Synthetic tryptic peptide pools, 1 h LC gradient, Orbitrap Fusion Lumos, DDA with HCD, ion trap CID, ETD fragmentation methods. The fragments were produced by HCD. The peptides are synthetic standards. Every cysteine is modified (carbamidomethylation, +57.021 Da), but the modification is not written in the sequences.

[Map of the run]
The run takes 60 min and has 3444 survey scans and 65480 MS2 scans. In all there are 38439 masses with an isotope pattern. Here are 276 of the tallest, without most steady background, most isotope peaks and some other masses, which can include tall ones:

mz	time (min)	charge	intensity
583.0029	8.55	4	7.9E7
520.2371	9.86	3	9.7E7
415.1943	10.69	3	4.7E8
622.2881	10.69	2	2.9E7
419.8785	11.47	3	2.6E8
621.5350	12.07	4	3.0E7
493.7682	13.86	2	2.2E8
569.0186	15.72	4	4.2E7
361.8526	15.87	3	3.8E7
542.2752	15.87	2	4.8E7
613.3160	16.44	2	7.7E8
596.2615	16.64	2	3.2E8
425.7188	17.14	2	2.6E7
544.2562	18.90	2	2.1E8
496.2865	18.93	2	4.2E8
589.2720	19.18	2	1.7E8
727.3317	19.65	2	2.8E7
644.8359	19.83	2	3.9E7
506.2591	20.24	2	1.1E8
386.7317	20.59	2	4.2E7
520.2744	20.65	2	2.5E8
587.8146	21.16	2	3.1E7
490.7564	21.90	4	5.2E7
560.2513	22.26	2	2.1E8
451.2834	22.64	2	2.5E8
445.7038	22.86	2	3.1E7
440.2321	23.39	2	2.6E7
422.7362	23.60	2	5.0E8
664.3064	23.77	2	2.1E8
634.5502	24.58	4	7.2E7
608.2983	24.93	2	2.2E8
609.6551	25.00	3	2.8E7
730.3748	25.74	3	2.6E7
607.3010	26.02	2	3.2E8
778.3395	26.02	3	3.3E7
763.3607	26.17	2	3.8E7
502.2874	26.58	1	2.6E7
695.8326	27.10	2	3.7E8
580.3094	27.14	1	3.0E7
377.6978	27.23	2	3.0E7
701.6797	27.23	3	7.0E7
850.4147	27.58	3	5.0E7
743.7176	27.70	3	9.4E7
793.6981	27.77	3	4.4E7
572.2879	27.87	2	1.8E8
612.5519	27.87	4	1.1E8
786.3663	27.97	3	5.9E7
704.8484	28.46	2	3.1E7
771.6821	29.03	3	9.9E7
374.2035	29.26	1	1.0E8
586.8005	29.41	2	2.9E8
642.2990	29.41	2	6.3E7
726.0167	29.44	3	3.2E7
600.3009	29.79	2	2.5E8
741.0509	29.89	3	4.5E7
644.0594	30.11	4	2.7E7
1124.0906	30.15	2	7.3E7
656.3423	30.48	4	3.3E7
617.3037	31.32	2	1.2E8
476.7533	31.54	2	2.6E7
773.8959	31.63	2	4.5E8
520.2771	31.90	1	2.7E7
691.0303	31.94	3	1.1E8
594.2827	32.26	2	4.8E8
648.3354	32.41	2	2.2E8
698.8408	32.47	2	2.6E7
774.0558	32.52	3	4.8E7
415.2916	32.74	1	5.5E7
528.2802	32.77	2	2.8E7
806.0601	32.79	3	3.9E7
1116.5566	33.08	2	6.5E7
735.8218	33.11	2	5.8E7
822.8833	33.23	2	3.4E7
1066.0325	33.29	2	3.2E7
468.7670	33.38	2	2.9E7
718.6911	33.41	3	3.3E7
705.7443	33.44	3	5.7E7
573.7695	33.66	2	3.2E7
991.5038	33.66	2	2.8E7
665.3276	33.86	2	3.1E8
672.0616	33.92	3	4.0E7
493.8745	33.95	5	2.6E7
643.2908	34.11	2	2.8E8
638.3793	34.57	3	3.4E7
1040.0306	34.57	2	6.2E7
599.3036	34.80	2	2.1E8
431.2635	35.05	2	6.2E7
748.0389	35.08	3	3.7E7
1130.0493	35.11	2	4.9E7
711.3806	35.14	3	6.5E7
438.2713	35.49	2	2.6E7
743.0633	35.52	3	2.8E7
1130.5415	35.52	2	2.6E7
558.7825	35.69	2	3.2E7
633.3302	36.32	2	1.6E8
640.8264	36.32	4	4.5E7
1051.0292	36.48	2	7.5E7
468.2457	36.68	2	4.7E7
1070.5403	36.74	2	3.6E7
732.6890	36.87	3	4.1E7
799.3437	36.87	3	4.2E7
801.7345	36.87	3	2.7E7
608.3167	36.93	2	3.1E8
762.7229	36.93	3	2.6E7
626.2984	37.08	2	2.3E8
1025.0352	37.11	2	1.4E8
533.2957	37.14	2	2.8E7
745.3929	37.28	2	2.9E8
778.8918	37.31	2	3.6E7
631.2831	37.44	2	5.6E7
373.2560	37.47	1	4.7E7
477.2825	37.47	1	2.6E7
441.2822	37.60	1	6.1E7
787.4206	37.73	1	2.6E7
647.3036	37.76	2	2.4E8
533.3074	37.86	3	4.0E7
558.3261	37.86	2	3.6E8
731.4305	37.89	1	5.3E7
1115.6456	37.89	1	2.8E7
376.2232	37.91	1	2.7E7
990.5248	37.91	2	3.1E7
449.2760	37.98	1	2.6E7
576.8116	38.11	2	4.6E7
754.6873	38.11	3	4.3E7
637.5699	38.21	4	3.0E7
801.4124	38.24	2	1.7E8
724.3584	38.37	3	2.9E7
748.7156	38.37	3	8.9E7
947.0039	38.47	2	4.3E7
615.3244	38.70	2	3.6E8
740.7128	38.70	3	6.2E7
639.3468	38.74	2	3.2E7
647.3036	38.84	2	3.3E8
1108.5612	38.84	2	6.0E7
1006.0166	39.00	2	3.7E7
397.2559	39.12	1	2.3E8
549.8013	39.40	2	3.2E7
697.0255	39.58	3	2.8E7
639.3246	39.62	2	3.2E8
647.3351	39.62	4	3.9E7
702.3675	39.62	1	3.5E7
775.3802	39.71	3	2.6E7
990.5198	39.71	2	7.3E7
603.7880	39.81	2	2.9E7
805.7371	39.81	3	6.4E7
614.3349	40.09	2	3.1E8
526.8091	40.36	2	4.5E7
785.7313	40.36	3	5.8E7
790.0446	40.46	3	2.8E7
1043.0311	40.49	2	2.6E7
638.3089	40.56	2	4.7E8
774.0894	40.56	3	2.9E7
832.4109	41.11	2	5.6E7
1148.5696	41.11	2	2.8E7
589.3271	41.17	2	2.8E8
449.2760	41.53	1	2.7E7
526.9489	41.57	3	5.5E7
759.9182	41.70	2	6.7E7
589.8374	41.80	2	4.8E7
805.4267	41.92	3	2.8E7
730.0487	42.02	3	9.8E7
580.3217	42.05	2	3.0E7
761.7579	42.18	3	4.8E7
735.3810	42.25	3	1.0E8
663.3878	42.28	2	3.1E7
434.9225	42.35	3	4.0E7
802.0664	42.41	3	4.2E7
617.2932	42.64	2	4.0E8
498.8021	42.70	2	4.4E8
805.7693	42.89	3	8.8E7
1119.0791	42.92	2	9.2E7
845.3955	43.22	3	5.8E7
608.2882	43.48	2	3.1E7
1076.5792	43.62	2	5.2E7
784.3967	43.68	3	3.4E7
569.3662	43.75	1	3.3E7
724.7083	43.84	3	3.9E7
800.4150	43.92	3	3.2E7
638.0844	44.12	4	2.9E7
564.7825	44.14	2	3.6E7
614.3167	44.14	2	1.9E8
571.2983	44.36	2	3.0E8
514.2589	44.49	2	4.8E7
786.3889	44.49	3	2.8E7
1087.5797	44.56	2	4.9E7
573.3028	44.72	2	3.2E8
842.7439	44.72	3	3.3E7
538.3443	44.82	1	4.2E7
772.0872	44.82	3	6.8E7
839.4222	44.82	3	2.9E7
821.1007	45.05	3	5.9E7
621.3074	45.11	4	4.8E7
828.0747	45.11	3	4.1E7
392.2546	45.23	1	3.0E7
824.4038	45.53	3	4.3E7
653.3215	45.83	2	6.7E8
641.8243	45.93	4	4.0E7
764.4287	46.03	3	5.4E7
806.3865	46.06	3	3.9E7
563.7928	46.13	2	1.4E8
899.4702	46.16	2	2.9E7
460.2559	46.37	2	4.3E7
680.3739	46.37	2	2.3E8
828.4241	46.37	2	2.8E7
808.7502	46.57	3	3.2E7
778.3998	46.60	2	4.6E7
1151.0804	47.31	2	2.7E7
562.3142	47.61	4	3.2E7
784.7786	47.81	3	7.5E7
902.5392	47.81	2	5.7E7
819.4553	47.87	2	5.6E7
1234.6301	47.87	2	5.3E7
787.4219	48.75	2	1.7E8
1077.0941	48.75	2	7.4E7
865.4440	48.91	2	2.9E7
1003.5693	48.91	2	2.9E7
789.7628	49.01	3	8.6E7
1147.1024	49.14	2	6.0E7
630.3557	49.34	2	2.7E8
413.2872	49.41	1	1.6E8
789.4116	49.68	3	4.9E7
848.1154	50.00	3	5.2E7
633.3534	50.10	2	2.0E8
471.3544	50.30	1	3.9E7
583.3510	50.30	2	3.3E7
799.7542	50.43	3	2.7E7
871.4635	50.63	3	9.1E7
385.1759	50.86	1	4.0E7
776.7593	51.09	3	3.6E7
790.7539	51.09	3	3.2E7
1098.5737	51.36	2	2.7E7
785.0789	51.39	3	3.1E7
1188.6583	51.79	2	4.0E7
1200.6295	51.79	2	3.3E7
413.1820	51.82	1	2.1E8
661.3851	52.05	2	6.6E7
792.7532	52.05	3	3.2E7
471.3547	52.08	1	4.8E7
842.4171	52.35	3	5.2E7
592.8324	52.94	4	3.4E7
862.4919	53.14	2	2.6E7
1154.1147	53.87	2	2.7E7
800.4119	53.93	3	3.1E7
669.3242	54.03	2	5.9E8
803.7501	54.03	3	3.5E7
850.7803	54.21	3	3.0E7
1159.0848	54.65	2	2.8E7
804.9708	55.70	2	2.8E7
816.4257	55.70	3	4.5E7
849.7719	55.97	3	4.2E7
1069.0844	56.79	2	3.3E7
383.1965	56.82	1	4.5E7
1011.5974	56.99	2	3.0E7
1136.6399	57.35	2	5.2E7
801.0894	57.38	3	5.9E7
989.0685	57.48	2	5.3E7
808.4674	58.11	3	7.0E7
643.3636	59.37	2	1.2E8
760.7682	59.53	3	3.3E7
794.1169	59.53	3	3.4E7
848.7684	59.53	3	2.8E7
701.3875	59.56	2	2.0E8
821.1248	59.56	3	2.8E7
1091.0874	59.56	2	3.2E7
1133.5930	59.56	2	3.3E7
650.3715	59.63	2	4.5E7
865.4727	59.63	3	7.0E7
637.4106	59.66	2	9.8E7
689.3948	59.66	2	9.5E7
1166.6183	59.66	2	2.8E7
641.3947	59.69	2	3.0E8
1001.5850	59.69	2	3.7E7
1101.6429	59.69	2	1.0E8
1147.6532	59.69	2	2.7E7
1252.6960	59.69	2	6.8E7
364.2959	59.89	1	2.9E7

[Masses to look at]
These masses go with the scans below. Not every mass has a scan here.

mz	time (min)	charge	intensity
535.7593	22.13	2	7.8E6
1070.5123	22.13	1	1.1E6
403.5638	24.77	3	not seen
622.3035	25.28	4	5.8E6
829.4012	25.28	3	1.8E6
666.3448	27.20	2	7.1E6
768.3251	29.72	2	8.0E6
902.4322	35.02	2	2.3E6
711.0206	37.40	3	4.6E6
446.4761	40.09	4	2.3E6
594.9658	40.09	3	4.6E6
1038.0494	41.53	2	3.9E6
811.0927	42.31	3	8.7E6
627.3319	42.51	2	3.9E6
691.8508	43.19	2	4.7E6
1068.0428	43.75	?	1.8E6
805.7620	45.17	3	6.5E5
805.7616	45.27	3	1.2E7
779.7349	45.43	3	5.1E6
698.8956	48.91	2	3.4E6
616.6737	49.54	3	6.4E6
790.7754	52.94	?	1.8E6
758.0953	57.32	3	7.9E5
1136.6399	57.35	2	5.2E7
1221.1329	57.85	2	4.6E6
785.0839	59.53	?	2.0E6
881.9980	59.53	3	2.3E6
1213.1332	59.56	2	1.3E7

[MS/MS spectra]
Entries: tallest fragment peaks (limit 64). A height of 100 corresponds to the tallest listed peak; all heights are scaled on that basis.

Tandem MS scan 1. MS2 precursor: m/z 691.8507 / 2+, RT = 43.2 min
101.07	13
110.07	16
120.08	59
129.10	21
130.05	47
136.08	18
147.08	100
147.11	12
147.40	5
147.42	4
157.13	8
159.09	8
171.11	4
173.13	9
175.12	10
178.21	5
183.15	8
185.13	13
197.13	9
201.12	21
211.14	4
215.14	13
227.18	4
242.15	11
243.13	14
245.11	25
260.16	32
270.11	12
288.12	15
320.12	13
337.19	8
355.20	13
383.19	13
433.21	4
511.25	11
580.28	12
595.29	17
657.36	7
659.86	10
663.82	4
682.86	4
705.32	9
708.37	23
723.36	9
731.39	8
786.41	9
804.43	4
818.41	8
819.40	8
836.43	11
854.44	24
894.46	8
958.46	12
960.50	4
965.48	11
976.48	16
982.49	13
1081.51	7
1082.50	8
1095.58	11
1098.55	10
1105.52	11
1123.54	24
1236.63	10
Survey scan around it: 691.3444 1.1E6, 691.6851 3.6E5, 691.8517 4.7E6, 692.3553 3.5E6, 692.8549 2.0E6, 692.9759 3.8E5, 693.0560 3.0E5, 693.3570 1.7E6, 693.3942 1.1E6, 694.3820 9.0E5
Proposed peptide: EGTLQKFGDFLQ - 99%
Assignments: 101.07 Imm-Q | 120.08 Imm-F | 130.05 y1-NH3 | 147.08 y1 | 197.13 int(TL-H2O) | 215.14 int(TL) | 242.15 y2-H2O | 243.13 y2-NH3 | 260.16 y2 | 270.11 b3-H2O | 288.12 b3 | 320.12 int(FGD) | 383.19 b4-H2O | 433.21 int(GDFL) | 511.25 b5-H2O | 657.36 b6 | 682.86 precursor-H2O 2+ | 786.41 b7-H2O | 804.43 b7 | 836.43 y7-H2O | 854.44 y7 | 958.46 b9-H2O | 965.48 y8-NH3 | 976.48 b9 | 982.49 y8 | 1095.58 y9 | 1105.52 b10-H2O | 1123.54 b10 | 1236.63 b11

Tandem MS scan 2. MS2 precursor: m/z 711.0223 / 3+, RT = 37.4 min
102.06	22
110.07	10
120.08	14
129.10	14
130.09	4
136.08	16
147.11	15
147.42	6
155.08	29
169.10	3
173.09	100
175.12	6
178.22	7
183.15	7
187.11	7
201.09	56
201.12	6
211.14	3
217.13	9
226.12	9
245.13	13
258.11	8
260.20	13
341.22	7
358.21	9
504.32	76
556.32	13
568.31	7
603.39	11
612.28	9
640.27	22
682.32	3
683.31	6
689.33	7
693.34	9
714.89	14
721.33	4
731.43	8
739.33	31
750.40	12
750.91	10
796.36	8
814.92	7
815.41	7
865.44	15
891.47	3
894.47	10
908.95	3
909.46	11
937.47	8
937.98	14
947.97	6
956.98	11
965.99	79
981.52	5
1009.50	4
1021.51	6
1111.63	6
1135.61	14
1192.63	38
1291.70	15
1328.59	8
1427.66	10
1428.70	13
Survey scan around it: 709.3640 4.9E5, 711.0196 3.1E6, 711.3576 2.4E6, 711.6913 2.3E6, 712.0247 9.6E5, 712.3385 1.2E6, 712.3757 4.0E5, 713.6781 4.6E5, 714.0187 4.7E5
Proposed peptide: AEGGSTEAHVGPGSYQVPFLK - 99%
Assignments: 102.06 Imm-E | 110.07 Imm-H | 120.08 Imm-F | 129.10 y1-H2O | 130.09 y1-NH3 | 136.08 Imm-Y | 147.11 y1 | 155.08 int(GP) | 173.09 a2 | 201.09 b2 | 217.13 int(PF-CO) | 245.13 int(PF) | 258.11 b3 | 260.20 y2 | 358.21 int(PFL) | 504.32 y4 | 568.31 y10 2+ | 603.39 y5 | 714.89 y13 2+ | 750.40 y14 2+ | 814.92 y15 2+ | 815.41 y15 2+ M+1 | 865.44 y16 2+ | 908.95 y17 2+ | 937.47 y18 2+ | 937.98 y18 2+ M+1 | 956.98 y19-H2O 2+ | 965.99 y19 2+ | 1135.61 y10 | 1192.63 y11 | 1291.70 y12

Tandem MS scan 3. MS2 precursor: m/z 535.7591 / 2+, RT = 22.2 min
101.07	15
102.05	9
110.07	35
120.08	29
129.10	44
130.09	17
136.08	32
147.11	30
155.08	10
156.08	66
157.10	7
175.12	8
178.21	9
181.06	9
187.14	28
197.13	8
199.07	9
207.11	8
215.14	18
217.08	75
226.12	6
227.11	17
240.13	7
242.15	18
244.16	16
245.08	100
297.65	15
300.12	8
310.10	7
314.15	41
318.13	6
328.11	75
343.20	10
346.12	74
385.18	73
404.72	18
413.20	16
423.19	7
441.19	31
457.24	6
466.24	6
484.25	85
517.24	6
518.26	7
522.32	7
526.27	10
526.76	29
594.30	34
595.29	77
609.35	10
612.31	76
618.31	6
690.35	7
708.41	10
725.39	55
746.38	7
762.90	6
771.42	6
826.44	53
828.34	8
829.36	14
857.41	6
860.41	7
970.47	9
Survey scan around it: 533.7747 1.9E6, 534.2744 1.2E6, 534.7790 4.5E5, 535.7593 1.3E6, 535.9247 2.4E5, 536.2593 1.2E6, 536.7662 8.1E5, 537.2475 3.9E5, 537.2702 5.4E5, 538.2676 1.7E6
Proposed peptide: DETLQVASAH - 99%
Assignments: 101.07 Imm-Q | 102.05 Imm-E | 110.07 Imm-H | 156.08 y1 | 187.14 int(TL-CO) | 197.13 int(TL-H2O) | 215.14 int(TL) | 217.08 a2 | 227.11 y2 | 242.15 int(LQ) | 245.08 b2 | 297.65 y6-H2O 2+ | 314.15 y3 | 318.13 a3 | 328.11 b3-H2O | 343.20 int(TLQ) | 346.12 b3 | 385.18 y4 | 404.72 y8-H2O 2+ | 441.19 b4-H2O | 466.24 y5-H2O | 484.25 y5 | 594.30 y6-H2O | 595.29 y6-NH3 | 612.31 y6 | 725.39 y7 | 826.44 y8

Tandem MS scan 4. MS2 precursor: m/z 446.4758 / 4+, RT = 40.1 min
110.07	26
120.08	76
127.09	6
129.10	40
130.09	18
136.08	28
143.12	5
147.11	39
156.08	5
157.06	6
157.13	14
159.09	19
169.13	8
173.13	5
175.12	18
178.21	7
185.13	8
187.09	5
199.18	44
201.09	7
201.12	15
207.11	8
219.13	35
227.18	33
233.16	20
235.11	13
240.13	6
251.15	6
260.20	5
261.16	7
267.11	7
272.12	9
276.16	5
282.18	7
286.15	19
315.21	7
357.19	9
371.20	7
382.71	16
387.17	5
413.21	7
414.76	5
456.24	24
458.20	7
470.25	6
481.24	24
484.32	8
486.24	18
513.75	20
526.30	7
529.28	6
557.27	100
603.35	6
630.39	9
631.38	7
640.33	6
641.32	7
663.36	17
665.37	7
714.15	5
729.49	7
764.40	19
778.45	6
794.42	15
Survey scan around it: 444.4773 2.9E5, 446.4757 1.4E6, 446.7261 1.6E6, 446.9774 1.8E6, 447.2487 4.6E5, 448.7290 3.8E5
Proposed peptide: VWAEALSDFTHLHEK - 99%
Assignments: 110.07 Imm-H | 120.08 Imm-F | 129.10 y1-H2O | 130.09 y1-NH3 | 147.11 y1 | 157.13 int(AL-CO) | 159.09 Imm-W | 173.13 int(LS-CO) | 185.13 int(AL) | 201.09 int(AE) | 201.12 int(LS) | 207.11 y3 2+ | 251.15 int(HL) | 272.12 int(AEA) | 276.16 y2 | 286.15 b2 | 357.19 b3 | 382.71 y6 2+ | 387.17 int(WAE) | 413.21 y3 | 456.24 y7 2+ | 458.20 int(WAEA) | 486.24 b4 | 513.75 y8 2+ | 526.30 y4 | 529.28 a5 | 557.27 b5 | 640.33 y11-H2O 2+ | 663.36 y5 | 764.40 y6

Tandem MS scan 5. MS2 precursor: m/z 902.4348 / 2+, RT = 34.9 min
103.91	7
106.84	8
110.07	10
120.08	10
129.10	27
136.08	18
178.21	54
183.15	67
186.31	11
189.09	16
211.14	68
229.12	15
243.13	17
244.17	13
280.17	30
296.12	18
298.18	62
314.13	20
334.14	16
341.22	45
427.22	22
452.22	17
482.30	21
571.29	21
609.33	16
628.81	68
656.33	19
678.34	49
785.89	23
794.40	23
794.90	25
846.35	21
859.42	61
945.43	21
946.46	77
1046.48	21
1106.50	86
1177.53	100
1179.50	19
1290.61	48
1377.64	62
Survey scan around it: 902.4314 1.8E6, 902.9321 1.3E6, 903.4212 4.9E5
Proposed peptide: DTPLSLACSGGRQEVVD - 99%
Assignments: 183.15 int(PL-CO) | 189.09 a2 | 211.14 int(PL) | 229.12 int(EV) | 280.17 int(PLS-H2O) | 296.12 b3-H2O | 298.18 int(PLS) | 314.13 b3 | 427.22 b4 | 482.30 int(PLSLA) | 609.33 b6-H2O | 785.89 y15-NH3 2+ | 794.40 y15 2+ | 794.90 y15 2+ M+1 | 859.42 y8 | 945.43 b9 | 946.46 y9 | 1106.50 y10 | 1177.53 y11 | 1290.61 y12 | 1377.64 y13

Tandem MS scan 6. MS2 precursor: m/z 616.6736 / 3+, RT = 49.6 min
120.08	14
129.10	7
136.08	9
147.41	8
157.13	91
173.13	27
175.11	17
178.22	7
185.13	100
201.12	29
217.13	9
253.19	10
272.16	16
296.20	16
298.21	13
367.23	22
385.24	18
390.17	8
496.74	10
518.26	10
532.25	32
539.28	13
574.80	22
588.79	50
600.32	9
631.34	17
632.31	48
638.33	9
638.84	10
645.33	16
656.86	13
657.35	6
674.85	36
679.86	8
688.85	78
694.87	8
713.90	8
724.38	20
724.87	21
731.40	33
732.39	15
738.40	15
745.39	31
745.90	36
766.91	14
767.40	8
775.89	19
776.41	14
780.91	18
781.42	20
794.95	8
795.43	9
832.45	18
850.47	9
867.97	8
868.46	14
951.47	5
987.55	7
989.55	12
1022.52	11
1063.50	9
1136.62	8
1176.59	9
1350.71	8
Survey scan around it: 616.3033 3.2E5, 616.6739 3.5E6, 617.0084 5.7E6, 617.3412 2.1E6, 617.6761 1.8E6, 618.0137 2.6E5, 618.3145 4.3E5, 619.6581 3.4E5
Proposed peptide: LALSIASGLAHLHM[+15.9949]EIVG - 99%
Assignments: 157.13 a2 | 175.11 y2 | 185.13 b2 | 272.16 int(ALS) | 298.21 b3 | 367.23 b4-H2O | 385.24 b4 | 390.17 int(M[+15.9949]EI) | 732.39 y14 2+ | 775.89 y15 2+ | 776.41 y15 2+ M+1 | 780.91 b15 2+ | 781.42 b15 2+ M+1 | 832.45 y16 2+ | 867.97 y17 2+ | 868.46 y17 2+ M+1 | 951.47 y8 | 1022.52 y9

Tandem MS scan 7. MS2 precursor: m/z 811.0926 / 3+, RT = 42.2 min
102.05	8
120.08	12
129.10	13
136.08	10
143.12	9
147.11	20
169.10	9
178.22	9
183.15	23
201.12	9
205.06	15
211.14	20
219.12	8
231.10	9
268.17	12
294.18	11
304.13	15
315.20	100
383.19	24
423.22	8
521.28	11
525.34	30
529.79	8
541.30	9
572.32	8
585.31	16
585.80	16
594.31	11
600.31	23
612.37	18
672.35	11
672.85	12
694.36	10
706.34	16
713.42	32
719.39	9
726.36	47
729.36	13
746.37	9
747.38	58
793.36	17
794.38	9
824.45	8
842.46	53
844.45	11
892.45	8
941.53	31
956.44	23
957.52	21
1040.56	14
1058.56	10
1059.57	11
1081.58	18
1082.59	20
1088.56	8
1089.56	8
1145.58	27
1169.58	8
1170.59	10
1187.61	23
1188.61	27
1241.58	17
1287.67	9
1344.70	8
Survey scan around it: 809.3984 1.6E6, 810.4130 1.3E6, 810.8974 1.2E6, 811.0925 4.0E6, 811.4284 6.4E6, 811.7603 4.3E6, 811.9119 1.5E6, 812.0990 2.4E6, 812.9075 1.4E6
Proposed peptide: IVSHYFPLTEVGM[+15.9949]VETSPLPAK - 99%
Assignments: 102.05 Imm-E | 120.08 Imm-F | 129.10 y1-H2O | 136.08 Imm-Y | 147.11 y1 | 169.10 int(PA) | 183.15 int(PL-CO) | 201.12 y2-NH3 | 205.06 int(GM[+15.9949]) | 211.14 int(PL) | 231.10 int(TE) | 304.13 int(VGM[+15.9949]) | 315.20 y3 | 521.28 int(YFPL) | 525.34 y5 | 529.79 b9 2+ | 572.32 a5 | 585.31 b10-H2O 2+ | 585.80 b10-H2O 2+ M+1 | 594.31 b10 2+ | 600.31 b5 | 612.37 y6 | 672.35 b12 2+ | 672.85 b12 2+ M+1 | 713.42 y7 | 719.39 a6 | 729.36 b6-H2O | 747.38 b6 | 824.45 y8-H2O | 842.46 y8 | 941.53 y9 | 957.52 b8 | 1040.56 b9-H2O | 1058.56 b9 | 1059.57 b9 M+1 | 1081.58 y11-CH4SO | 1082.59 y11-CH4SO M+1 | 1088.56 y10 | 1089.56 y10 M+1 | 1145.58 y11 | 1187.61 b10 | 1188.61 b10 M+1

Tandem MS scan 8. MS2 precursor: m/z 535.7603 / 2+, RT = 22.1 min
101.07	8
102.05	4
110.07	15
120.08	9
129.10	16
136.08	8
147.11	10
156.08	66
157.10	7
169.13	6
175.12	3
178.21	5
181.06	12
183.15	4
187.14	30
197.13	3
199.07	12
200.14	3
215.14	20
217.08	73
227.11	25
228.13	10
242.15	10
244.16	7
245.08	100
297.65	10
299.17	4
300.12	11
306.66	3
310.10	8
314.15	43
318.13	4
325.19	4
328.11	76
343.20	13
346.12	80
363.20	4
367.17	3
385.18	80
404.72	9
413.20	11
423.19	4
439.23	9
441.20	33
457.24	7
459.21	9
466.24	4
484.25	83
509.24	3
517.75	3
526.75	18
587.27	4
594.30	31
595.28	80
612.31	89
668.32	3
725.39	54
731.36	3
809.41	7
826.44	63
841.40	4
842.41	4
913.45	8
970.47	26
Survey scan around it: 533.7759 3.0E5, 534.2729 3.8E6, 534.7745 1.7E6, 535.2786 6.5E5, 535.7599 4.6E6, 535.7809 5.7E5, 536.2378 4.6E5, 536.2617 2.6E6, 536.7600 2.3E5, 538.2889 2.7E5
The same precursor as scan 3 and at about the same time. Recurring here: scan 3's y1, y2, y3, y4, y5, y6, y7 and y8.
Proposed peptide: DETLQVASAH - 99%
Assignments: 101.07 Imm-Q | 102.05 Imm-E | 110.07 Imm-H | 156.08 y1 | 187.14 int(TL-CO) | 197.13 int(TL-H2O) | 200.14 int(QV-CO) | 215.14 int(TL) | 217.08 a2 | 227.11 y2 | 228.13 int(QV) | 242.15 int(LQ) | 245.08 b2 | 297.65 y6-H2O 2+ | 299.17 int(QVA) | 306.66 y6 2+ | 314.15 y3 | 318.13 a3 | 325.19 int(TLQ-H2O) | 328.11 b3-H2O | 343.20 int(TLQ) | 346.12 b3 | 363.20 y7 2+ | 367.17 y4-H2O | 385.18 y4 | 404.72 y8-H2O 2+ | 441.20 b4-H2O | 459.21 b4 | 466.24 y5-H2O | 484.25 y5 | 526.75 precursor-H2O 2+ | 587.27 b5 | 594.30 y6-H2O | 595.28 y6-NH3 | 612.31 y6 | 668.32 b6-H2O | 725.39 y7 | 809.41 y8-NH3 | 826.44 y8

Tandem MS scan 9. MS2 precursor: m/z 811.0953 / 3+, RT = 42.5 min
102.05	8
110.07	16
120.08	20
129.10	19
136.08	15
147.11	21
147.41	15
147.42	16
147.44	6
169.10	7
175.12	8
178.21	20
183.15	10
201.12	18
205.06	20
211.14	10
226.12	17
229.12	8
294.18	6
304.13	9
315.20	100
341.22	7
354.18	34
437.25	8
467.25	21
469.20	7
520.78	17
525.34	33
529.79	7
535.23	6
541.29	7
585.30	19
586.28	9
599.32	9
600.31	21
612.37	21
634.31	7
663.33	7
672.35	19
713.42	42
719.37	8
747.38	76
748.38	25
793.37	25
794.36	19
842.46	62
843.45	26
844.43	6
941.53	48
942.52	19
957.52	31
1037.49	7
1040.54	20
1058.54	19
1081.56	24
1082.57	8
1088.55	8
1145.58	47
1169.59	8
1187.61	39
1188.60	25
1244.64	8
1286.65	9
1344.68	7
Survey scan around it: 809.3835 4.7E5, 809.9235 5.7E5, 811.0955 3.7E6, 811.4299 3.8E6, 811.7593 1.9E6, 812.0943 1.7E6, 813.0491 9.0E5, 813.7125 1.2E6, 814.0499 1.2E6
The same precursor as scan 7 and at about the same time. Recurring here: scan 7's y3, y5, y6, y7, y8, y9, y10 and y11.
Proposed peptide: IVSHYFPLTEVGM[+15.9949]VETSPLPAK - 99%
Assignments: 102.05 Imm-E | 110.07 Imm-H | 120.08 Imm-F | 129.10 y1-H2O | 136.08 Imm-Y | 147.11 y1 | 169.10 int(PA) | 183.15 int(PL-CO) | 201.12 y2-NH3 | 205.06 int(GM[+15.9949]) | 211.14 int(PL) | 229.12 int(EV) | 304.13 int(VGM[+15.9949]) | 315.20 y3 | 437.25 b4 | 520.78 b9-H2O 2+ | 525.34 y5 | 529.79 b9 2+ | 535.23 int(SHYF) | 585.30 b10-H2O 2+ | 600.31 b5 | 612.37 y6 | 663.33 b12-H2O 2+ | 672.35 b12 2+ | 713.42 y7 | 719.37 a6 | 747.38 b6 | 748.38 b6 M+1 | 842.46 y8 | 844.43 b7 | 941.53 y9 | 942.52 y9 M+1 | 957.52 b8 | 1040.54 b9-H2O | 1058.54 b9 | 1088.55 y10 | 1145.58 y11 | 1169.59 b10-H2O | 1187.61 b10 | 1188.60 b10 M+1 | 1244.64 y12 | 1286.65 b11

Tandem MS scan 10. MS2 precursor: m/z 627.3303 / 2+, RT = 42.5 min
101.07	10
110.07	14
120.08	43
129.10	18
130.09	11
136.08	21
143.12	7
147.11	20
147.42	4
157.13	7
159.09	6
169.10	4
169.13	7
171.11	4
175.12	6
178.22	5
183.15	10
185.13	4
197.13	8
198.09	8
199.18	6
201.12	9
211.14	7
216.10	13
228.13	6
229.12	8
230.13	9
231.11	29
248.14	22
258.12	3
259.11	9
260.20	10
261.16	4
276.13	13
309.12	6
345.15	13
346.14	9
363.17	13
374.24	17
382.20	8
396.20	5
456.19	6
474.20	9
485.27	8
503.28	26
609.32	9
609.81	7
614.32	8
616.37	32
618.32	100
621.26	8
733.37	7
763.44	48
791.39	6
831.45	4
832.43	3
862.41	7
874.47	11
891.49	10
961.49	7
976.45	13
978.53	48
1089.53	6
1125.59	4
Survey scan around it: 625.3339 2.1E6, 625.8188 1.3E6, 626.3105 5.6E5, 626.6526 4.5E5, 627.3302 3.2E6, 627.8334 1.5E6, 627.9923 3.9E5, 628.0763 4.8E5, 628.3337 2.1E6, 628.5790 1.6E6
Proposed peptide: QFSQFLENLK - 99%
Assignments: 101.07 a1 | 120.08 Imm-F | 129.10 y1-H2O | 130.09 y1-NH3 | 147.11 y1 | 198.09 int(SQ-H2O) | 216.10 int(SQ) | 228.13 int(NL) | 248.14 a2 | 258.12 b2-H2O | 259.11 b2-NH3 | 260.20 y2 | 261.16 int(FL) | 276.13 b2 | 345.15 b3-H2O | 346.14 b3-NH3 | 363.17 b3 | 374.24 y3 | 474.20 b4-NH3 | 485.27 y4-H2O | 503.28 y4 | 616.37 y5 | 618.32 precursor-H2O 2+ | 621.26 b5-NH3 | 733.37 b6-H2O | 763.44 y6 | 862.41 b7-H2O | 874.47 y7-NH3 | 891.49 y7 | 961.49 y8-NH3 | 976.45 b8-H2O | 978.53 y8 | 1089.53 b9-H2O | 1125.59 y9

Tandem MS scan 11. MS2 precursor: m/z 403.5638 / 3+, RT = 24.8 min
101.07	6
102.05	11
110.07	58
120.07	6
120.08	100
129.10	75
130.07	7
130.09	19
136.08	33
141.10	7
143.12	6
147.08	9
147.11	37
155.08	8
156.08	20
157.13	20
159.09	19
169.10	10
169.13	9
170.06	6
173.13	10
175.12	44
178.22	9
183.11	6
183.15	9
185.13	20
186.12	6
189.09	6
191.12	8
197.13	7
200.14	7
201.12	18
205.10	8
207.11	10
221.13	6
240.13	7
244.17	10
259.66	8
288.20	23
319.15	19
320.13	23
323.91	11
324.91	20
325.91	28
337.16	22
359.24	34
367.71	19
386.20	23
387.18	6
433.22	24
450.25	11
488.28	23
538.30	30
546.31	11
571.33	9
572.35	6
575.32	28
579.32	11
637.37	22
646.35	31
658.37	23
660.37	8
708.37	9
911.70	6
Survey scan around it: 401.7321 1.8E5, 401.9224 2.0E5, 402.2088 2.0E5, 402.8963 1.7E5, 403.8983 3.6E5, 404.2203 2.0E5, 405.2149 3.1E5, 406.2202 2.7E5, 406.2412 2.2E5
Proposed peptide: QAHILASEALR - 99%
Assignments: 101.07 a1 | 102.05 Imm-E | 110.07 Imm-H | 175.12 y1 | 288.20 y2 | 319.15 b3-H2O | 320.13 b3-NH3 | 337.16 b3 | 359.24 y3 | 433.22 b4-NH3 | 450.25 b4 | 488.28 y4 | 546.31 b5-NH3 | 575.32 y5 | 646.35 y6

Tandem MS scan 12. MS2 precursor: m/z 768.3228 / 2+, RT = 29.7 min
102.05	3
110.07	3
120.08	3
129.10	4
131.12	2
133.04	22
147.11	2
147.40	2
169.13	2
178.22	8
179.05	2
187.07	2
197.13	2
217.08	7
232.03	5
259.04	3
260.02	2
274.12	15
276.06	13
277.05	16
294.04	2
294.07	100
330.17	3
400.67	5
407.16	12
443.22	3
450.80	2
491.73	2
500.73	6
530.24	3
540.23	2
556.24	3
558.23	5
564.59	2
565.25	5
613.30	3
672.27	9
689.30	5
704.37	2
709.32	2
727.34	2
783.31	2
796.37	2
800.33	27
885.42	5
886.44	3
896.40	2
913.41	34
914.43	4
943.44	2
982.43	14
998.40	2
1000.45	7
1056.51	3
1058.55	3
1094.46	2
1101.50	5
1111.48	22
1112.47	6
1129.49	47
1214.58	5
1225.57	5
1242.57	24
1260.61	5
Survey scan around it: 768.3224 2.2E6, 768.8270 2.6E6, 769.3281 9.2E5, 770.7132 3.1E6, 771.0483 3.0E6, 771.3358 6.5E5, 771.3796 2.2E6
Proposed peptide: ADFSHNQISEICD - 99%
Assignments: 102.05 Imm-E | 110.07 Imm-H | 120.08 Imm-F | 133.04 Imm-C(cam) | 187.07 b2 | 217.08 int(SE) | 274.12 int(IC) | 276.06 y2-H2O | 294.07 y2 | 330.17 int(ISE) | 400.67 b7 2+ | 407.16 y3 | 500.73 b9 2+ | 530.24 a5 | 556.24 b10-H2O 2+ | 558.23 b5 | 565.25 b10 2+ | 672.27 b6 | 783.31 b7-NH3 | 800.33 b7 | 885.42 a8 | 886.44 a8 M+1 | 896.40 b8-NH3 | 913.41 b8 | 914.43 b8 M+1 | 982.43 b9-H2O | 1000.45 b9 | 1101.50 a10 | 1111.48 b10-H2O | 1112.47 b10-NH3 | 1129.49 b10 | 1214.58 a11 | 1242.57 b11

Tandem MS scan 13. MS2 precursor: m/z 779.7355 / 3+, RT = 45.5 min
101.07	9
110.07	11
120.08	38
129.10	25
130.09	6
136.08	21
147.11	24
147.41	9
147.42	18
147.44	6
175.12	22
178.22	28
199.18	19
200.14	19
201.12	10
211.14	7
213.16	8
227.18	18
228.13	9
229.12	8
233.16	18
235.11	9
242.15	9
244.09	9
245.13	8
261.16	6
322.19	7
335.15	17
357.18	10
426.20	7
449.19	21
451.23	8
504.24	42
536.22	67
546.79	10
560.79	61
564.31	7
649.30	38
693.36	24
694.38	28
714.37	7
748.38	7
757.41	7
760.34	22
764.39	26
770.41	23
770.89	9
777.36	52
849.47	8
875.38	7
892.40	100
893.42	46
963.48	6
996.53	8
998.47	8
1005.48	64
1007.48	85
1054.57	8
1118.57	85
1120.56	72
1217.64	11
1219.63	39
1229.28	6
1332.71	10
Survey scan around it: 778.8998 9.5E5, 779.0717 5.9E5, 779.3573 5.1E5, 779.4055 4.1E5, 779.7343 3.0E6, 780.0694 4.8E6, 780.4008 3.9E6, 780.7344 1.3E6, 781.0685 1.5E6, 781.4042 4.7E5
Proposed peptide: AIHELEAENLVLIDQLSNCR - 99%
Assignments: 101.07 Imm-Q | 110.07 Imm-H | 175.12 y1 | 199.18 int(LI-CO) | 200.14 int(NL-CO) | 201.12 int(LS) | 213.16 int(LV) | 227.18 int(LI) | 228.13 int(NL) | 229.12 int(ID) | 242.15 int(QL) | 244.09 int(EN) | 322.19 b3 | 335.15 y2 | 357.18 int(ENL) | 449.19 y3 | 451.23 b4 | 504.24 b9 2+ | 536.22 y4 | 560.79 b10 2+ | 564.31 b5 | 649.30 y5 | 693.36 b6 | 714.37 y12-NH3 2+ | 760.34 y6-NH3 | 764.39 b7 | 777.36 y6 | 875.38 y7-NH3 | 892.40 y7 | 1005.48 y8 | 1007.48 b9 | 1118.57 y9 | 1120.56 b10 | 1217.64 y10 | 1219.63 b11 | 1332.71 b12

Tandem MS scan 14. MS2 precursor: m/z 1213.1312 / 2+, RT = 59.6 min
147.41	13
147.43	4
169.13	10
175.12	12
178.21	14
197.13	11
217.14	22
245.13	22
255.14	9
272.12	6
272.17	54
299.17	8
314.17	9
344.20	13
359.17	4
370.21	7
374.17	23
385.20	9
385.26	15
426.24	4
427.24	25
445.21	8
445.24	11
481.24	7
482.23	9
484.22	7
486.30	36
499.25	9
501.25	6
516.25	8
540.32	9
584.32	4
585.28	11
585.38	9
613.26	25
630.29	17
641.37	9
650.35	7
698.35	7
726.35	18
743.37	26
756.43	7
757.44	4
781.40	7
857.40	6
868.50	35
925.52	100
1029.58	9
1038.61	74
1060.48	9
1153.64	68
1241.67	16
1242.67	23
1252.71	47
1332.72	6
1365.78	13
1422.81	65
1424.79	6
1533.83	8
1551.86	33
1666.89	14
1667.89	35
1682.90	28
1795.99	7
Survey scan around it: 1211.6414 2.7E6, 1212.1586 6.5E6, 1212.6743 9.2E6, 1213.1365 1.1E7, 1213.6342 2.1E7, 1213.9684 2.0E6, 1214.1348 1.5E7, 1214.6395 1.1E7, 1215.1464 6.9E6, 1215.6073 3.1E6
Proposed peptide: MLEAANLMEGLVDIGPWVTLPR - 99%
Assignments: 175.12 y1 | 217.14 a2 | 245.13 b2 | 255.14 y2-NH3 | 272.12 int(EAA) | 272.17 y2 | 299.17 int(ANL) | 314.17 int(LEA) | 359.17 int(NLM) | 370.21 int(AANL) | 374.17 b3 | 385.20 int(LEAA) | 385.26 y3 | 445.21 b4 | 486.30 y4 | 516.25 b5 | 585.38 y5 | 613.26 b6-NH3 | 630.29 b6 | 726.35 b7-NH3 | 743.37 b7 | 857.40 b8-NH3 | 868.50 y7 | 925.52 y8 | 1038.61 y9 | 1060.48 b10 | 1153.64 y10 | 1252.71 y11 | 1365.78 y12 | 1422.81 y13 | 1533.83 y14-H2O | 1551.86 y14 | 1682.90 y15 | 1795.99 y16
Another precursor seems to contribute: TVPVFTLPSQLPDFLGALQQPR (2+), giving 641.37 y5 | 1029.58 y9 | 1241.67 y11 | 1666.89 y15

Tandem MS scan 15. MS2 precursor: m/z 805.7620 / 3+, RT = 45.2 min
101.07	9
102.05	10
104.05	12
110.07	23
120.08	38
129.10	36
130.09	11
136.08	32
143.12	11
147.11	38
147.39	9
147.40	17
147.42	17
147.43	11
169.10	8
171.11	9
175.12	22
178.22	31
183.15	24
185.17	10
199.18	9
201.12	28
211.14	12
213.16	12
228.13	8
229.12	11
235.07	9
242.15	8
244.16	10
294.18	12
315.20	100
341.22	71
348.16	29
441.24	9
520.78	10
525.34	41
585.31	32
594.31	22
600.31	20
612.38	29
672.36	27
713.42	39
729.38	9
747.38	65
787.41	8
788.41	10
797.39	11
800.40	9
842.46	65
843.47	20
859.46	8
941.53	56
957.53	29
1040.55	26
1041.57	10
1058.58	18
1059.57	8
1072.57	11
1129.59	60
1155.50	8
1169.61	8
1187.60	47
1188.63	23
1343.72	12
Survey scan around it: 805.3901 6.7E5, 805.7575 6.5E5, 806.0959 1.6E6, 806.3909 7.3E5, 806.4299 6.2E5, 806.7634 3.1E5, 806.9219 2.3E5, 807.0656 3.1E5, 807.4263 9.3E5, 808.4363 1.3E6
Compared with scan 7, the neutral mass is about 15.99 Da lighter. Recurring here: that scan's b12 2+, y1, y3, y5, y6, y7, y8 and y9. Shifted by that mass: scan 7's y10 to 1072.57, y11 to 1129.59.
Proposed peptide: IVSHYFPLTEVGMVETSPLPAK - 99%
Assignments: 102.05 Imm-E | 104.05 Imm-M | 110.07 Imm-H | 120.08 Imm-F | 129.10 y1-H2O | 130.09 y1-NH3 | 136.08 Imm-Y | 147.11 y1 | 169.10 int(PA) | 183.15 int(PL-CO) | 185.17 a2 | 201.12 y2-NH3 | 211.14 int(PL) | 213.16 b2 | 229.12 int(EV) | 315.20 y3 | 441.24 int(PLTE) | 520.78 b9-H2O 2+ | 525.34 y5 | 585.31 b10-H2O 2+ | 594.31 b10 2+ | 600.31 b5 | 612.38 y6 | 672.36 b12 2+ | 713.42 y7 | 729.38 b6-H2O | 747.38 b6 | 787.41 b14 2+ | 842.46 y8 | 843.47 y8 M+1 | 941.53 y9 | 957.53 b8 | 1040.55 b9-H2O | 1041.57 b9-H2O M+1 | 1058.58 b9 | 1059.57 b9 M+1 | 1072.57 y10 | 1129.59 y11 | 1169.61 b10-H2O | 1187.60 b10 | 1343.72 b12

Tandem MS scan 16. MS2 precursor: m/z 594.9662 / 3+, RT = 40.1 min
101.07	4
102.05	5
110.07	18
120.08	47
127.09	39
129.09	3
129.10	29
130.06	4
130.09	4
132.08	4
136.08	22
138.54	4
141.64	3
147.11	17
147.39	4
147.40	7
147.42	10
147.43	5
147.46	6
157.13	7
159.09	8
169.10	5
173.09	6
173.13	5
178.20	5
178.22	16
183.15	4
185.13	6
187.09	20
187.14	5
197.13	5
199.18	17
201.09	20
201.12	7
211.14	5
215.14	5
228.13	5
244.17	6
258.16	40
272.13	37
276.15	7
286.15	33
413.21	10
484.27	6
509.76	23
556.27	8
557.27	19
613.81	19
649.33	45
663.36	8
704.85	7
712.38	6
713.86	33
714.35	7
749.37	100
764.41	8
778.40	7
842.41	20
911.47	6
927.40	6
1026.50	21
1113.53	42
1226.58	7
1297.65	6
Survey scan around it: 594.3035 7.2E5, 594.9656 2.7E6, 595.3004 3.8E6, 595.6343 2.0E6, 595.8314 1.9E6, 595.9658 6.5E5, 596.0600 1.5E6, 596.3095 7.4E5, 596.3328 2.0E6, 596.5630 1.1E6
Same neutral mass as scan 4, at another charge and at about the same time. Recurring here: that scan's b2, b5, y1, y2, y3 and y5.
Proposed peptide: VWAEALSDFTHLHEK - 99%
Assignments: 102.05 Imm-E | 110.07 Imm-H | 120.08 Imm-F | 129.10 y1-H2O | 130.09 y1-NH3 | 147.11 y1 | 157.13 int(AL-CO) | 159.09 Imm-W | 173.09 int(AE-CO) | 173.13 int(LS-CO) | 185.13 int(AL) | 201.09 int(AE) | 201.12 int(LS) | 258.16 a2 | 272.13 int(AEA) | 276.15 y2 | 286.15 b2 | 413.21 y3 | 557.27 b5 | 613.81 y10 2+ | 649.33 y11 2+ | 663.36 y5 | 704.85 y12-H2O 2+ | 713.86 y12 2+ | 714.35 y12 2+ M+1 | 749.37 y13 2+ | 842.41 y14 2+ | 911.47 y7 | 1026.50 y8 | 1113.53 y9 | 1297.65 y11

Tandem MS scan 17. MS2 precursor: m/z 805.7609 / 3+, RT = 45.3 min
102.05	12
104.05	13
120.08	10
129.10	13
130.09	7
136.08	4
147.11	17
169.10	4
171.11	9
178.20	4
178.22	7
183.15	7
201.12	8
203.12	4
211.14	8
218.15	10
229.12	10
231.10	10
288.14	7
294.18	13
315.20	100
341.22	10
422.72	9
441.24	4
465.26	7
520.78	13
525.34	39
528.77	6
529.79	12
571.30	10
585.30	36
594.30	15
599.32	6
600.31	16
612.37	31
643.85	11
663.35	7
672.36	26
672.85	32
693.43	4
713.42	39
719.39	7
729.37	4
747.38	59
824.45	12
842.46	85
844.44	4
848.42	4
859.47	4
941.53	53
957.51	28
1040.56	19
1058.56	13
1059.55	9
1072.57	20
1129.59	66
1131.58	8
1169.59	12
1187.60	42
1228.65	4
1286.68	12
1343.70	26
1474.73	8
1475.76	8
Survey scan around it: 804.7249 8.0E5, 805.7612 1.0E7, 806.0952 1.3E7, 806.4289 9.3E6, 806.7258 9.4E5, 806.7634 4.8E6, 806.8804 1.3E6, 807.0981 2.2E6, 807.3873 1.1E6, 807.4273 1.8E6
Same precursor as scan 15 and at about the same time. Shared peaks include that scan's y3, y5, y6, y7, y8, y9, y10 and y11.
Proposed peptide: IVSHYFPLTEVGMVETSPLPAK - 99%
Assignments: 102.05 Imm-E | 104.05 Imm-M | 120.08 Imm-F | 129.10 y1-H2O | 130.09 y1-NH3 | 136.08 Imm-Y | 147.11 y1 | 169.10 int(PA) | 183.15 int(PL-CO) | 201.12 y2-NH3 | 211.14 int(PL) | 218.15 y2 | 229.12 int(EV) | 231.10 int(TE) | 288.14 int(VGM) | 315.20 y3 | 422.72 b7 2+ | 441.24 int(PLTE) | 520.78 b9-H2O 2+ | 525.34 y5 | 529.79 b9 2+ | 585.30 b10-H2O 2+ | 594.30 b10 2+ | 600.31 b5 | 612.37 y6 | 643.85 b11 2+ | 663.35 b12-H2O 2+ | 672.36 b12 2+ | 672.85 b12 2+ M+1 | 713.42 y7 | 719.39 a6 | 729.37 b6-H2O | 747.38 b6 | 824.45 y8-H2O | 842.46 y8 | 844.44 b7 | 941.53 y9 | 957.51 b8 | 1040.56 b9-H2O | 1058.56 b9 | 1059.55 b9 M+1 | 1072.57 y10 | 1129.59 y11 | 1169.59 b10-H2O | 1187.60 b10 | 1228.65 y12 | 1286.68 b11 | 1343.70 b12 | 1474.73 b13

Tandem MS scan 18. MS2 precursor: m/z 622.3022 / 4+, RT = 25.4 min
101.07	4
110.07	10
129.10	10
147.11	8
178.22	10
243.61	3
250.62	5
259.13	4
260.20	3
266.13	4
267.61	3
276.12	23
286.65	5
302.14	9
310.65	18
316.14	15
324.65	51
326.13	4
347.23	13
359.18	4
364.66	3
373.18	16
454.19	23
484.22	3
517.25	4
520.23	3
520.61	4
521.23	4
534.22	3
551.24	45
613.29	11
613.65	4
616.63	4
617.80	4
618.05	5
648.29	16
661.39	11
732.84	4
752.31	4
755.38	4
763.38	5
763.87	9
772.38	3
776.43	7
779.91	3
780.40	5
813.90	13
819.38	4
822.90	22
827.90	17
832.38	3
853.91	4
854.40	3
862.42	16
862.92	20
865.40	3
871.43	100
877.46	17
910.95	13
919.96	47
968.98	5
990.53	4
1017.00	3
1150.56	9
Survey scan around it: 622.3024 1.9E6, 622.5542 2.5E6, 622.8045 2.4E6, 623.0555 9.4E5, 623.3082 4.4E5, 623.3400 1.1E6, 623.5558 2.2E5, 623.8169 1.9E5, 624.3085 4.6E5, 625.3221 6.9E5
Proposed peptide: MGHQPPPPTQQHCITDNSLSLK - 99%
Assignments: 101.07 Imm-Q | 110.07 Imm-H | 129.10 y1-H2O | 147.11 y1 | 260.20 y2 | 266.13 int(HQ) | 267.61 b5-NH3 2+ | 276.12 b5 2+ | 316.14 b6-NH3 2+ | 324.65 b6 2+ | 326.13 b3 | 347.23 y3 | 364.66 b7-NH3 2+ | 373.18 b7 2+ | 454.19 b4 | 534.22 b5-NH3 | 551.24 b5 | 613.65 y16 3+ | 617.80 precursor-H2O 4+ | 618.05 precursor-NH3 4+ | 648.29 b6 | 661.39 y6 | 752.31 int(PTQQHC) | 763.38 y13-H2O 2+ | 763.87 y13-NH3 2+ | 772.38 y13 2+ | 776.43 y7 | 813.90 y14-H2O 2+ | 822.90 y14 2+ | 862.42 y15-H2O 2+ | 862.92 y15-NH3 2+ | 871.43 y15 2+ | 877.46 y8 | 910.95 y16-H2O 2+ | 919.96 y16 2+ | 990.53 y9 | 1017.00 y18 2+ | 1150.56 y10

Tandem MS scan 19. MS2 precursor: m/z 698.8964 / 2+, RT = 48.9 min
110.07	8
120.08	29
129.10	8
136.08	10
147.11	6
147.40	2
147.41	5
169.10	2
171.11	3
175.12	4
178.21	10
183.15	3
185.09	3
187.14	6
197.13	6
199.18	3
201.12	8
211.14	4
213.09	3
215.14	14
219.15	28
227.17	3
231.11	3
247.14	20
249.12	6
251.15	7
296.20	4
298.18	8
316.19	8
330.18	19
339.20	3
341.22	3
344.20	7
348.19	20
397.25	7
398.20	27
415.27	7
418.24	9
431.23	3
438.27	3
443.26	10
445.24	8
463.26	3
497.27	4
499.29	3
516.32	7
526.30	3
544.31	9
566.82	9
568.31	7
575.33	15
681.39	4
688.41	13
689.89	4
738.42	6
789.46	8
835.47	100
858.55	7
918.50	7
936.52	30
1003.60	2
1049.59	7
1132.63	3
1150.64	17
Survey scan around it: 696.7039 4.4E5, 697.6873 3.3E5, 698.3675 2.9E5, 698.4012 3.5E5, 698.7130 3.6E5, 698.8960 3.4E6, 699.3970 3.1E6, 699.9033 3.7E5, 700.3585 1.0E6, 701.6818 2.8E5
Proposed peptide: VFTLTPGLAVHLE - 99%
Assignments: 110.07 Imm-H | 120.08 Imm-F | 171.11 int(GL) | 187.14 int(TL-CO) | 197.13 int(TL-H2O) | 215.14 int(TL) | 219.15 a2 | 231.11 int(FT-H2O) | 247.14 b2 | 249.12 int(FT) | 251.15 int(HL) | 298.18 int(TLT-H2O) | 316.19 int(TLT) | 330.18 b3-H2O | 339.20 int(PGLA) | 341.22 int(GLAV) | 348.19 b3 | 398.20 y3 | 418.24 y8 2+ | 438.27 int(PGLAV) | 443.26 b4-H2O | 463.26 int(FTLT) | 497.27 y4 | 544.31 b5-H2O | 566.82 y11-H2O 2+ | 568.31 y5 | 575.33 int(PGLAVH) | 681.39 y6 | 689.89 precursor-H2O 2+ | 738.42 y7 | 835.47 y8 | 918.50 y9-H2O | 936.52 y9 | 1049.59 y10 | 1132.63 y11-H2O | 1150.64 y11

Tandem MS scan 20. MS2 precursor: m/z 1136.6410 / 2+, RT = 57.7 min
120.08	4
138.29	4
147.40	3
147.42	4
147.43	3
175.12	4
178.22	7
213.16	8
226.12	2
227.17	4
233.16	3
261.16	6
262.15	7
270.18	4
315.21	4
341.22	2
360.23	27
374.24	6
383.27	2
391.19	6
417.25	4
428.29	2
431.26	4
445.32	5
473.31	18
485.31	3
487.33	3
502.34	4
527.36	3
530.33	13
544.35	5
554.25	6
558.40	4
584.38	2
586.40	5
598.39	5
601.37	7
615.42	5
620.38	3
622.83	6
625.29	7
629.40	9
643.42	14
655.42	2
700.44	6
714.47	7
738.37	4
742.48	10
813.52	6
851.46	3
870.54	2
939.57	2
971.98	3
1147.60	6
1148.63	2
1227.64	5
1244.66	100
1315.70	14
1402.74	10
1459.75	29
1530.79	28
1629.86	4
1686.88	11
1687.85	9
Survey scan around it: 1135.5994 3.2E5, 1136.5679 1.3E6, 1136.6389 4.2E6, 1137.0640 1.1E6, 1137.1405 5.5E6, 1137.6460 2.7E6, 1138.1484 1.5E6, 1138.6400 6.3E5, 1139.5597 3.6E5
Proposed peptide: LVFLLGVAGSAPPAQLLAYESR - 99%
Assignments: 120.08 Imm-F | 175.12 y1 | 213.16 b2 | 227.17 int(LL) | 233.16 int(FL-CO) | 261.16 int(FL) | 262.15 y2 | 270.18 int(LGV) | 341.22 int(LGVA) | 360.23 b3 | 374.24 int(FLL) | 383.27 int(LLGV) | 391.19 y3 | 431.26 int(FLLG) | 445.32 a4 | 473.31 b4 | 554.25 y4 | 558.40 a5 | 586.40 b5 | 615.42 a6 | 620.38 int(PPAQLL) | 622.83 y11 2+ | 625.29 y5 | 643.42 b6 | 738.37 y6 | 742.48 b7 | 813.52 b8 | 851.46 y7 | 870.54 b9 | 939.57 b10-H2O | 1147.60 y10 | 1227.64 y11-NH3 | 1244.66 y11 | 1315.70 y12 | 1402.74 y13 | 1459.75 y14 | 1530.79 y15 | 1629.86 y16 | 1686.88 y17

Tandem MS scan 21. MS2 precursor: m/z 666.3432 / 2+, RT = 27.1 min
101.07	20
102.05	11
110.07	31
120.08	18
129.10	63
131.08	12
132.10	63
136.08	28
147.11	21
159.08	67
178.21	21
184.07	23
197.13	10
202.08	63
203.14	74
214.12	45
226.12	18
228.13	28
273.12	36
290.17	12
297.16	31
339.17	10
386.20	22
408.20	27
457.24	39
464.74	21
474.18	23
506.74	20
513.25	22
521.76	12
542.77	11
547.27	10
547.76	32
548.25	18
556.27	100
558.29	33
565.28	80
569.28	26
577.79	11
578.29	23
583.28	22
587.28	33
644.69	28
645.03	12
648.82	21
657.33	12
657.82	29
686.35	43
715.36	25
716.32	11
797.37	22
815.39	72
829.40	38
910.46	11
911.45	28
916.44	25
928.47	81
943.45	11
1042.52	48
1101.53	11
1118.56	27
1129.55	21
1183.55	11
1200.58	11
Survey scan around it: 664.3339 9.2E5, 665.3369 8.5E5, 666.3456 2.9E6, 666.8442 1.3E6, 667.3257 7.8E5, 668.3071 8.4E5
Proposed peptide: VNKDTQELNSAL - 99%
Assignments: 101.07 Imm-Q | 102.05 Imm-E | 131.08 int(SA-CO) | 132.10 y1 | 159.08 int(SA) | 184.07 int(NS-H2O) | 202.08 int(NS) | 203.14 y2 | 214.12 b2 | 228.13 int(LN) | 273.12 int(NSA) | 290.17 y3 | 386.20 y4-H2O | 408.20 b7 2+ | 457.24 b4 | 464.74 b8 2+ | 474.18 int(DTQE) | 513.25 b9-NH3 2+ | 521.76 b9 2+ | 556.27 b10-H2O 2+ | 558.29 b5 | 565.28 b10 2+ | 657.82 precursor-NH3 2+ | 686.35 b6 | 797.37 b7-H2O | 815.39 b7 | 910.46 b8-H2O | 911.45 b8-NH3 | 928.47 b8 | 1042.52 b9 | 1101.53 y10-NH3 | 1118.56 y10 | 1129.55 b10 | 1183.55 b11-NH3 | 1200.58 b11

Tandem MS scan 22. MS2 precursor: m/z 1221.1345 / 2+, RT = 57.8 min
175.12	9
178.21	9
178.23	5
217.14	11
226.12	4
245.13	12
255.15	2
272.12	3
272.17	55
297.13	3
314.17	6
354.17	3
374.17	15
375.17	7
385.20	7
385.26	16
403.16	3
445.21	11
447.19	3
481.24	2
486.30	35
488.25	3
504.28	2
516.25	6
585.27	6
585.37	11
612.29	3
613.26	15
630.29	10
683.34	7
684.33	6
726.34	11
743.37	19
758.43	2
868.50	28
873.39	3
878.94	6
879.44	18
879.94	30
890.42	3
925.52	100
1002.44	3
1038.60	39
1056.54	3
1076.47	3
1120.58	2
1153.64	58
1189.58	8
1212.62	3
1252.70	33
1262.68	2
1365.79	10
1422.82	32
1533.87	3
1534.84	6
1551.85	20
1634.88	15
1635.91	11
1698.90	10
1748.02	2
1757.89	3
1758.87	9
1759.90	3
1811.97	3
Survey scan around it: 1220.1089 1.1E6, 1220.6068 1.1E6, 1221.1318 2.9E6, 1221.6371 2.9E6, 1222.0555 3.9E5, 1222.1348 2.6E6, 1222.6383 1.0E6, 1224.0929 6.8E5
Compared with scan 14, this peptide measures about 16.01 Da heavier. The peaks in common include that scan's y7, y8, y9, y10, y11, y12, y13 and y14. Moved by the same mass: that scan's b10 to 1076.47, y15 to 1698.90, y16 to 1811.97.
Proposed peptide: MLEAANLM[+15.9949]EGLVDIGPWVTLPR - 99%
Assignments: 175.12 y1 | 217.14 a2 | 245.13 b2 | 255.15 y2-NH3 | 272.12 int(EAA) | 272.17 y2 | 314.17 int(LEA) | 374.17 b3 | 375.17 int(NLM[+15.9949]) | 385.20 int(LEAA) | 385.26 y3 | 445.21 b4 | 447.19 int(LM[+15.9949]EG) | 486.30 y4 | 488.25 a5 | 516.25 b5 | 585.37 y5 | 613.26 b6-NH3 | 630.29 b6 | 726.34 b7-NH3 | 743.37 b7 | 868.50 y7 | 873.39 b8-NH3 | 890.42 b8 | 925.52 y8 | 1002.44 b9-NH3 | 1038.60 y9 | 1076.47 b10 | 1153.64 y10 | 1212.62 precursor-NH3 2+ | 1252.70 y11 | 1365.79 y12 | 1422.82 y13 | 1534.84 y14-NH3 | 1551.85 y14 | 1634.88 y15-CH4SO | 1635.91 y15-CH4SO M+1 | 1698.90 y15 | 1811.97 y16

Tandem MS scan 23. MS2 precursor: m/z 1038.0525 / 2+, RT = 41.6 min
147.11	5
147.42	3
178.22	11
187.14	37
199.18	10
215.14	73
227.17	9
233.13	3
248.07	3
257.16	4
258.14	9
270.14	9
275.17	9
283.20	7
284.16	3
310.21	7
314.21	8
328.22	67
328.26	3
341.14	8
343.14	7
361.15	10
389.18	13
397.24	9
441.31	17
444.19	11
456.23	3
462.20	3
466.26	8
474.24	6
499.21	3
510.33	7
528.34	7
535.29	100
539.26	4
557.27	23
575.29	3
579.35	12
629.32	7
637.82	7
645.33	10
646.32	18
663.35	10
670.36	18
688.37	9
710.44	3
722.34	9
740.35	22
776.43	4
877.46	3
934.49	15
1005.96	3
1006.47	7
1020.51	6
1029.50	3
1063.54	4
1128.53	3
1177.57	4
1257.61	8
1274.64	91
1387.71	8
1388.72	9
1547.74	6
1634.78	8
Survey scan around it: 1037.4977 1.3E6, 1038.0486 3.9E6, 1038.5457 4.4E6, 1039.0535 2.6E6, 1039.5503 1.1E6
Proposed peptide: TIIISCLPNEGTLQPYQK - 90%
Assignments: 147.11 y1 | 187.14 a2 | 199.18 int(II-CO) | 215.14 b2 | 227.17 int(II) | 248.07 int(SC) | 257.16 y2-H2O | 258.14 y2-NH3 | 275.17 y2 | 310.21 b3-H2O | 314.21 int(IIS) | 328.22 b3 | 341.14 int(PNE) | 343.14 int(ISC-H2O) | 361.15 int(ISC) | 389.18 int(QPY) | 441.31 b4 | 474.24 int(IISC) | 499.21 int(PNEGT) | 510.33 b5-H2O | 528.34 b5 | 535.29 y4 | 629.32 y11-NH3 2+ | 637.82 y11 2+ | 646.32 y5-NH3 | 663.35 y5 | 670.36 b6-H2O | 688.37 b6 | 776.43 y6 | 877.46 y7 | 934.49 y8 | 1063.54 y9 | 1177.57 y10 | 1257.61 y11-NH3 | 1274.64 y11 | 1387.71 y12 | 1388.72 y12 M+1 | 1547.74 y13 | 1634.78 y14

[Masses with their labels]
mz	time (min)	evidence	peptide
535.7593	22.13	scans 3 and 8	DETLQVASAH
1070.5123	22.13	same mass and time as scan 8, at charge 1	DETLQVASAH
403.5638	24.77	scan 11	QAHILASEALR
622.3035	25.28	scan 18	MGHQPPPPTQQHCITDNSLSLK
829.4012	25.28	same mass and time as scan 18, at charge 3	MGHQPPPPTQQHCITDNSLSLK
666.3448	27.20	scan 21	VNKDTQELNSAL
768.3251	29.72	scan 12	ADFSHNQISEICD
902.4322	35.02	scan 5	DTPLSLACSGGRQEVVD
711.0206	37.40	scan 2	AEGGSTEAHVGPGSYQVPFLK
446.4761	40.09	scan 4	VWAEALSDFTHLHEK
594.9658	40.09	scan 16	VWAEALSDFTHLHEK
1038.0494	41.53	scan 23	TIIISCLPNEGTLQPYQK
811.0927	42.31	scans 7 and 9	IVSHYFPLTEVGM[+15.9949]VETSPLPAK
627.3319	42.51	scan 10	QFSQFLENLK
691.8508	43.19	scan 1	EGTLQKFGDFLQ
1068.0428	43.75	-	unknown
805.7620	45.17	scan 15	IVSHYFPLTEVGMVETSPLPAK
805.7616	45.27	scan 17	IVSHYFPLTEVGMVETSPLPAK
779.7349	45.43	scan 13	AIHELEAENLVLIDQLSNCR
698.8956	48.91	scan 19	VFTLTPGLAVHLE
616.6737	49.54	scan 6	LALSIASGLAHLHM[+15.9949]EIVG
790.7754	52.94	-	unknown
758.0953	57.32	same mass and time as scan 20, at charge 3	LVFLLGVAGSAPPAQLLAYESR
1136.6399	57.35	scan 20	LVFLLGVAGSAPPAQLLAYESR
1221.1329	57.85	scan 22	MLEAANLM[+15.9949]EGLVDIGPWVTLPR
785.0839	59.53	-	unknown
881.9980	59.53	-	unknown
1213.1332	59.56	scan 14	MLEAANLMEGLVDIGPWVTLPR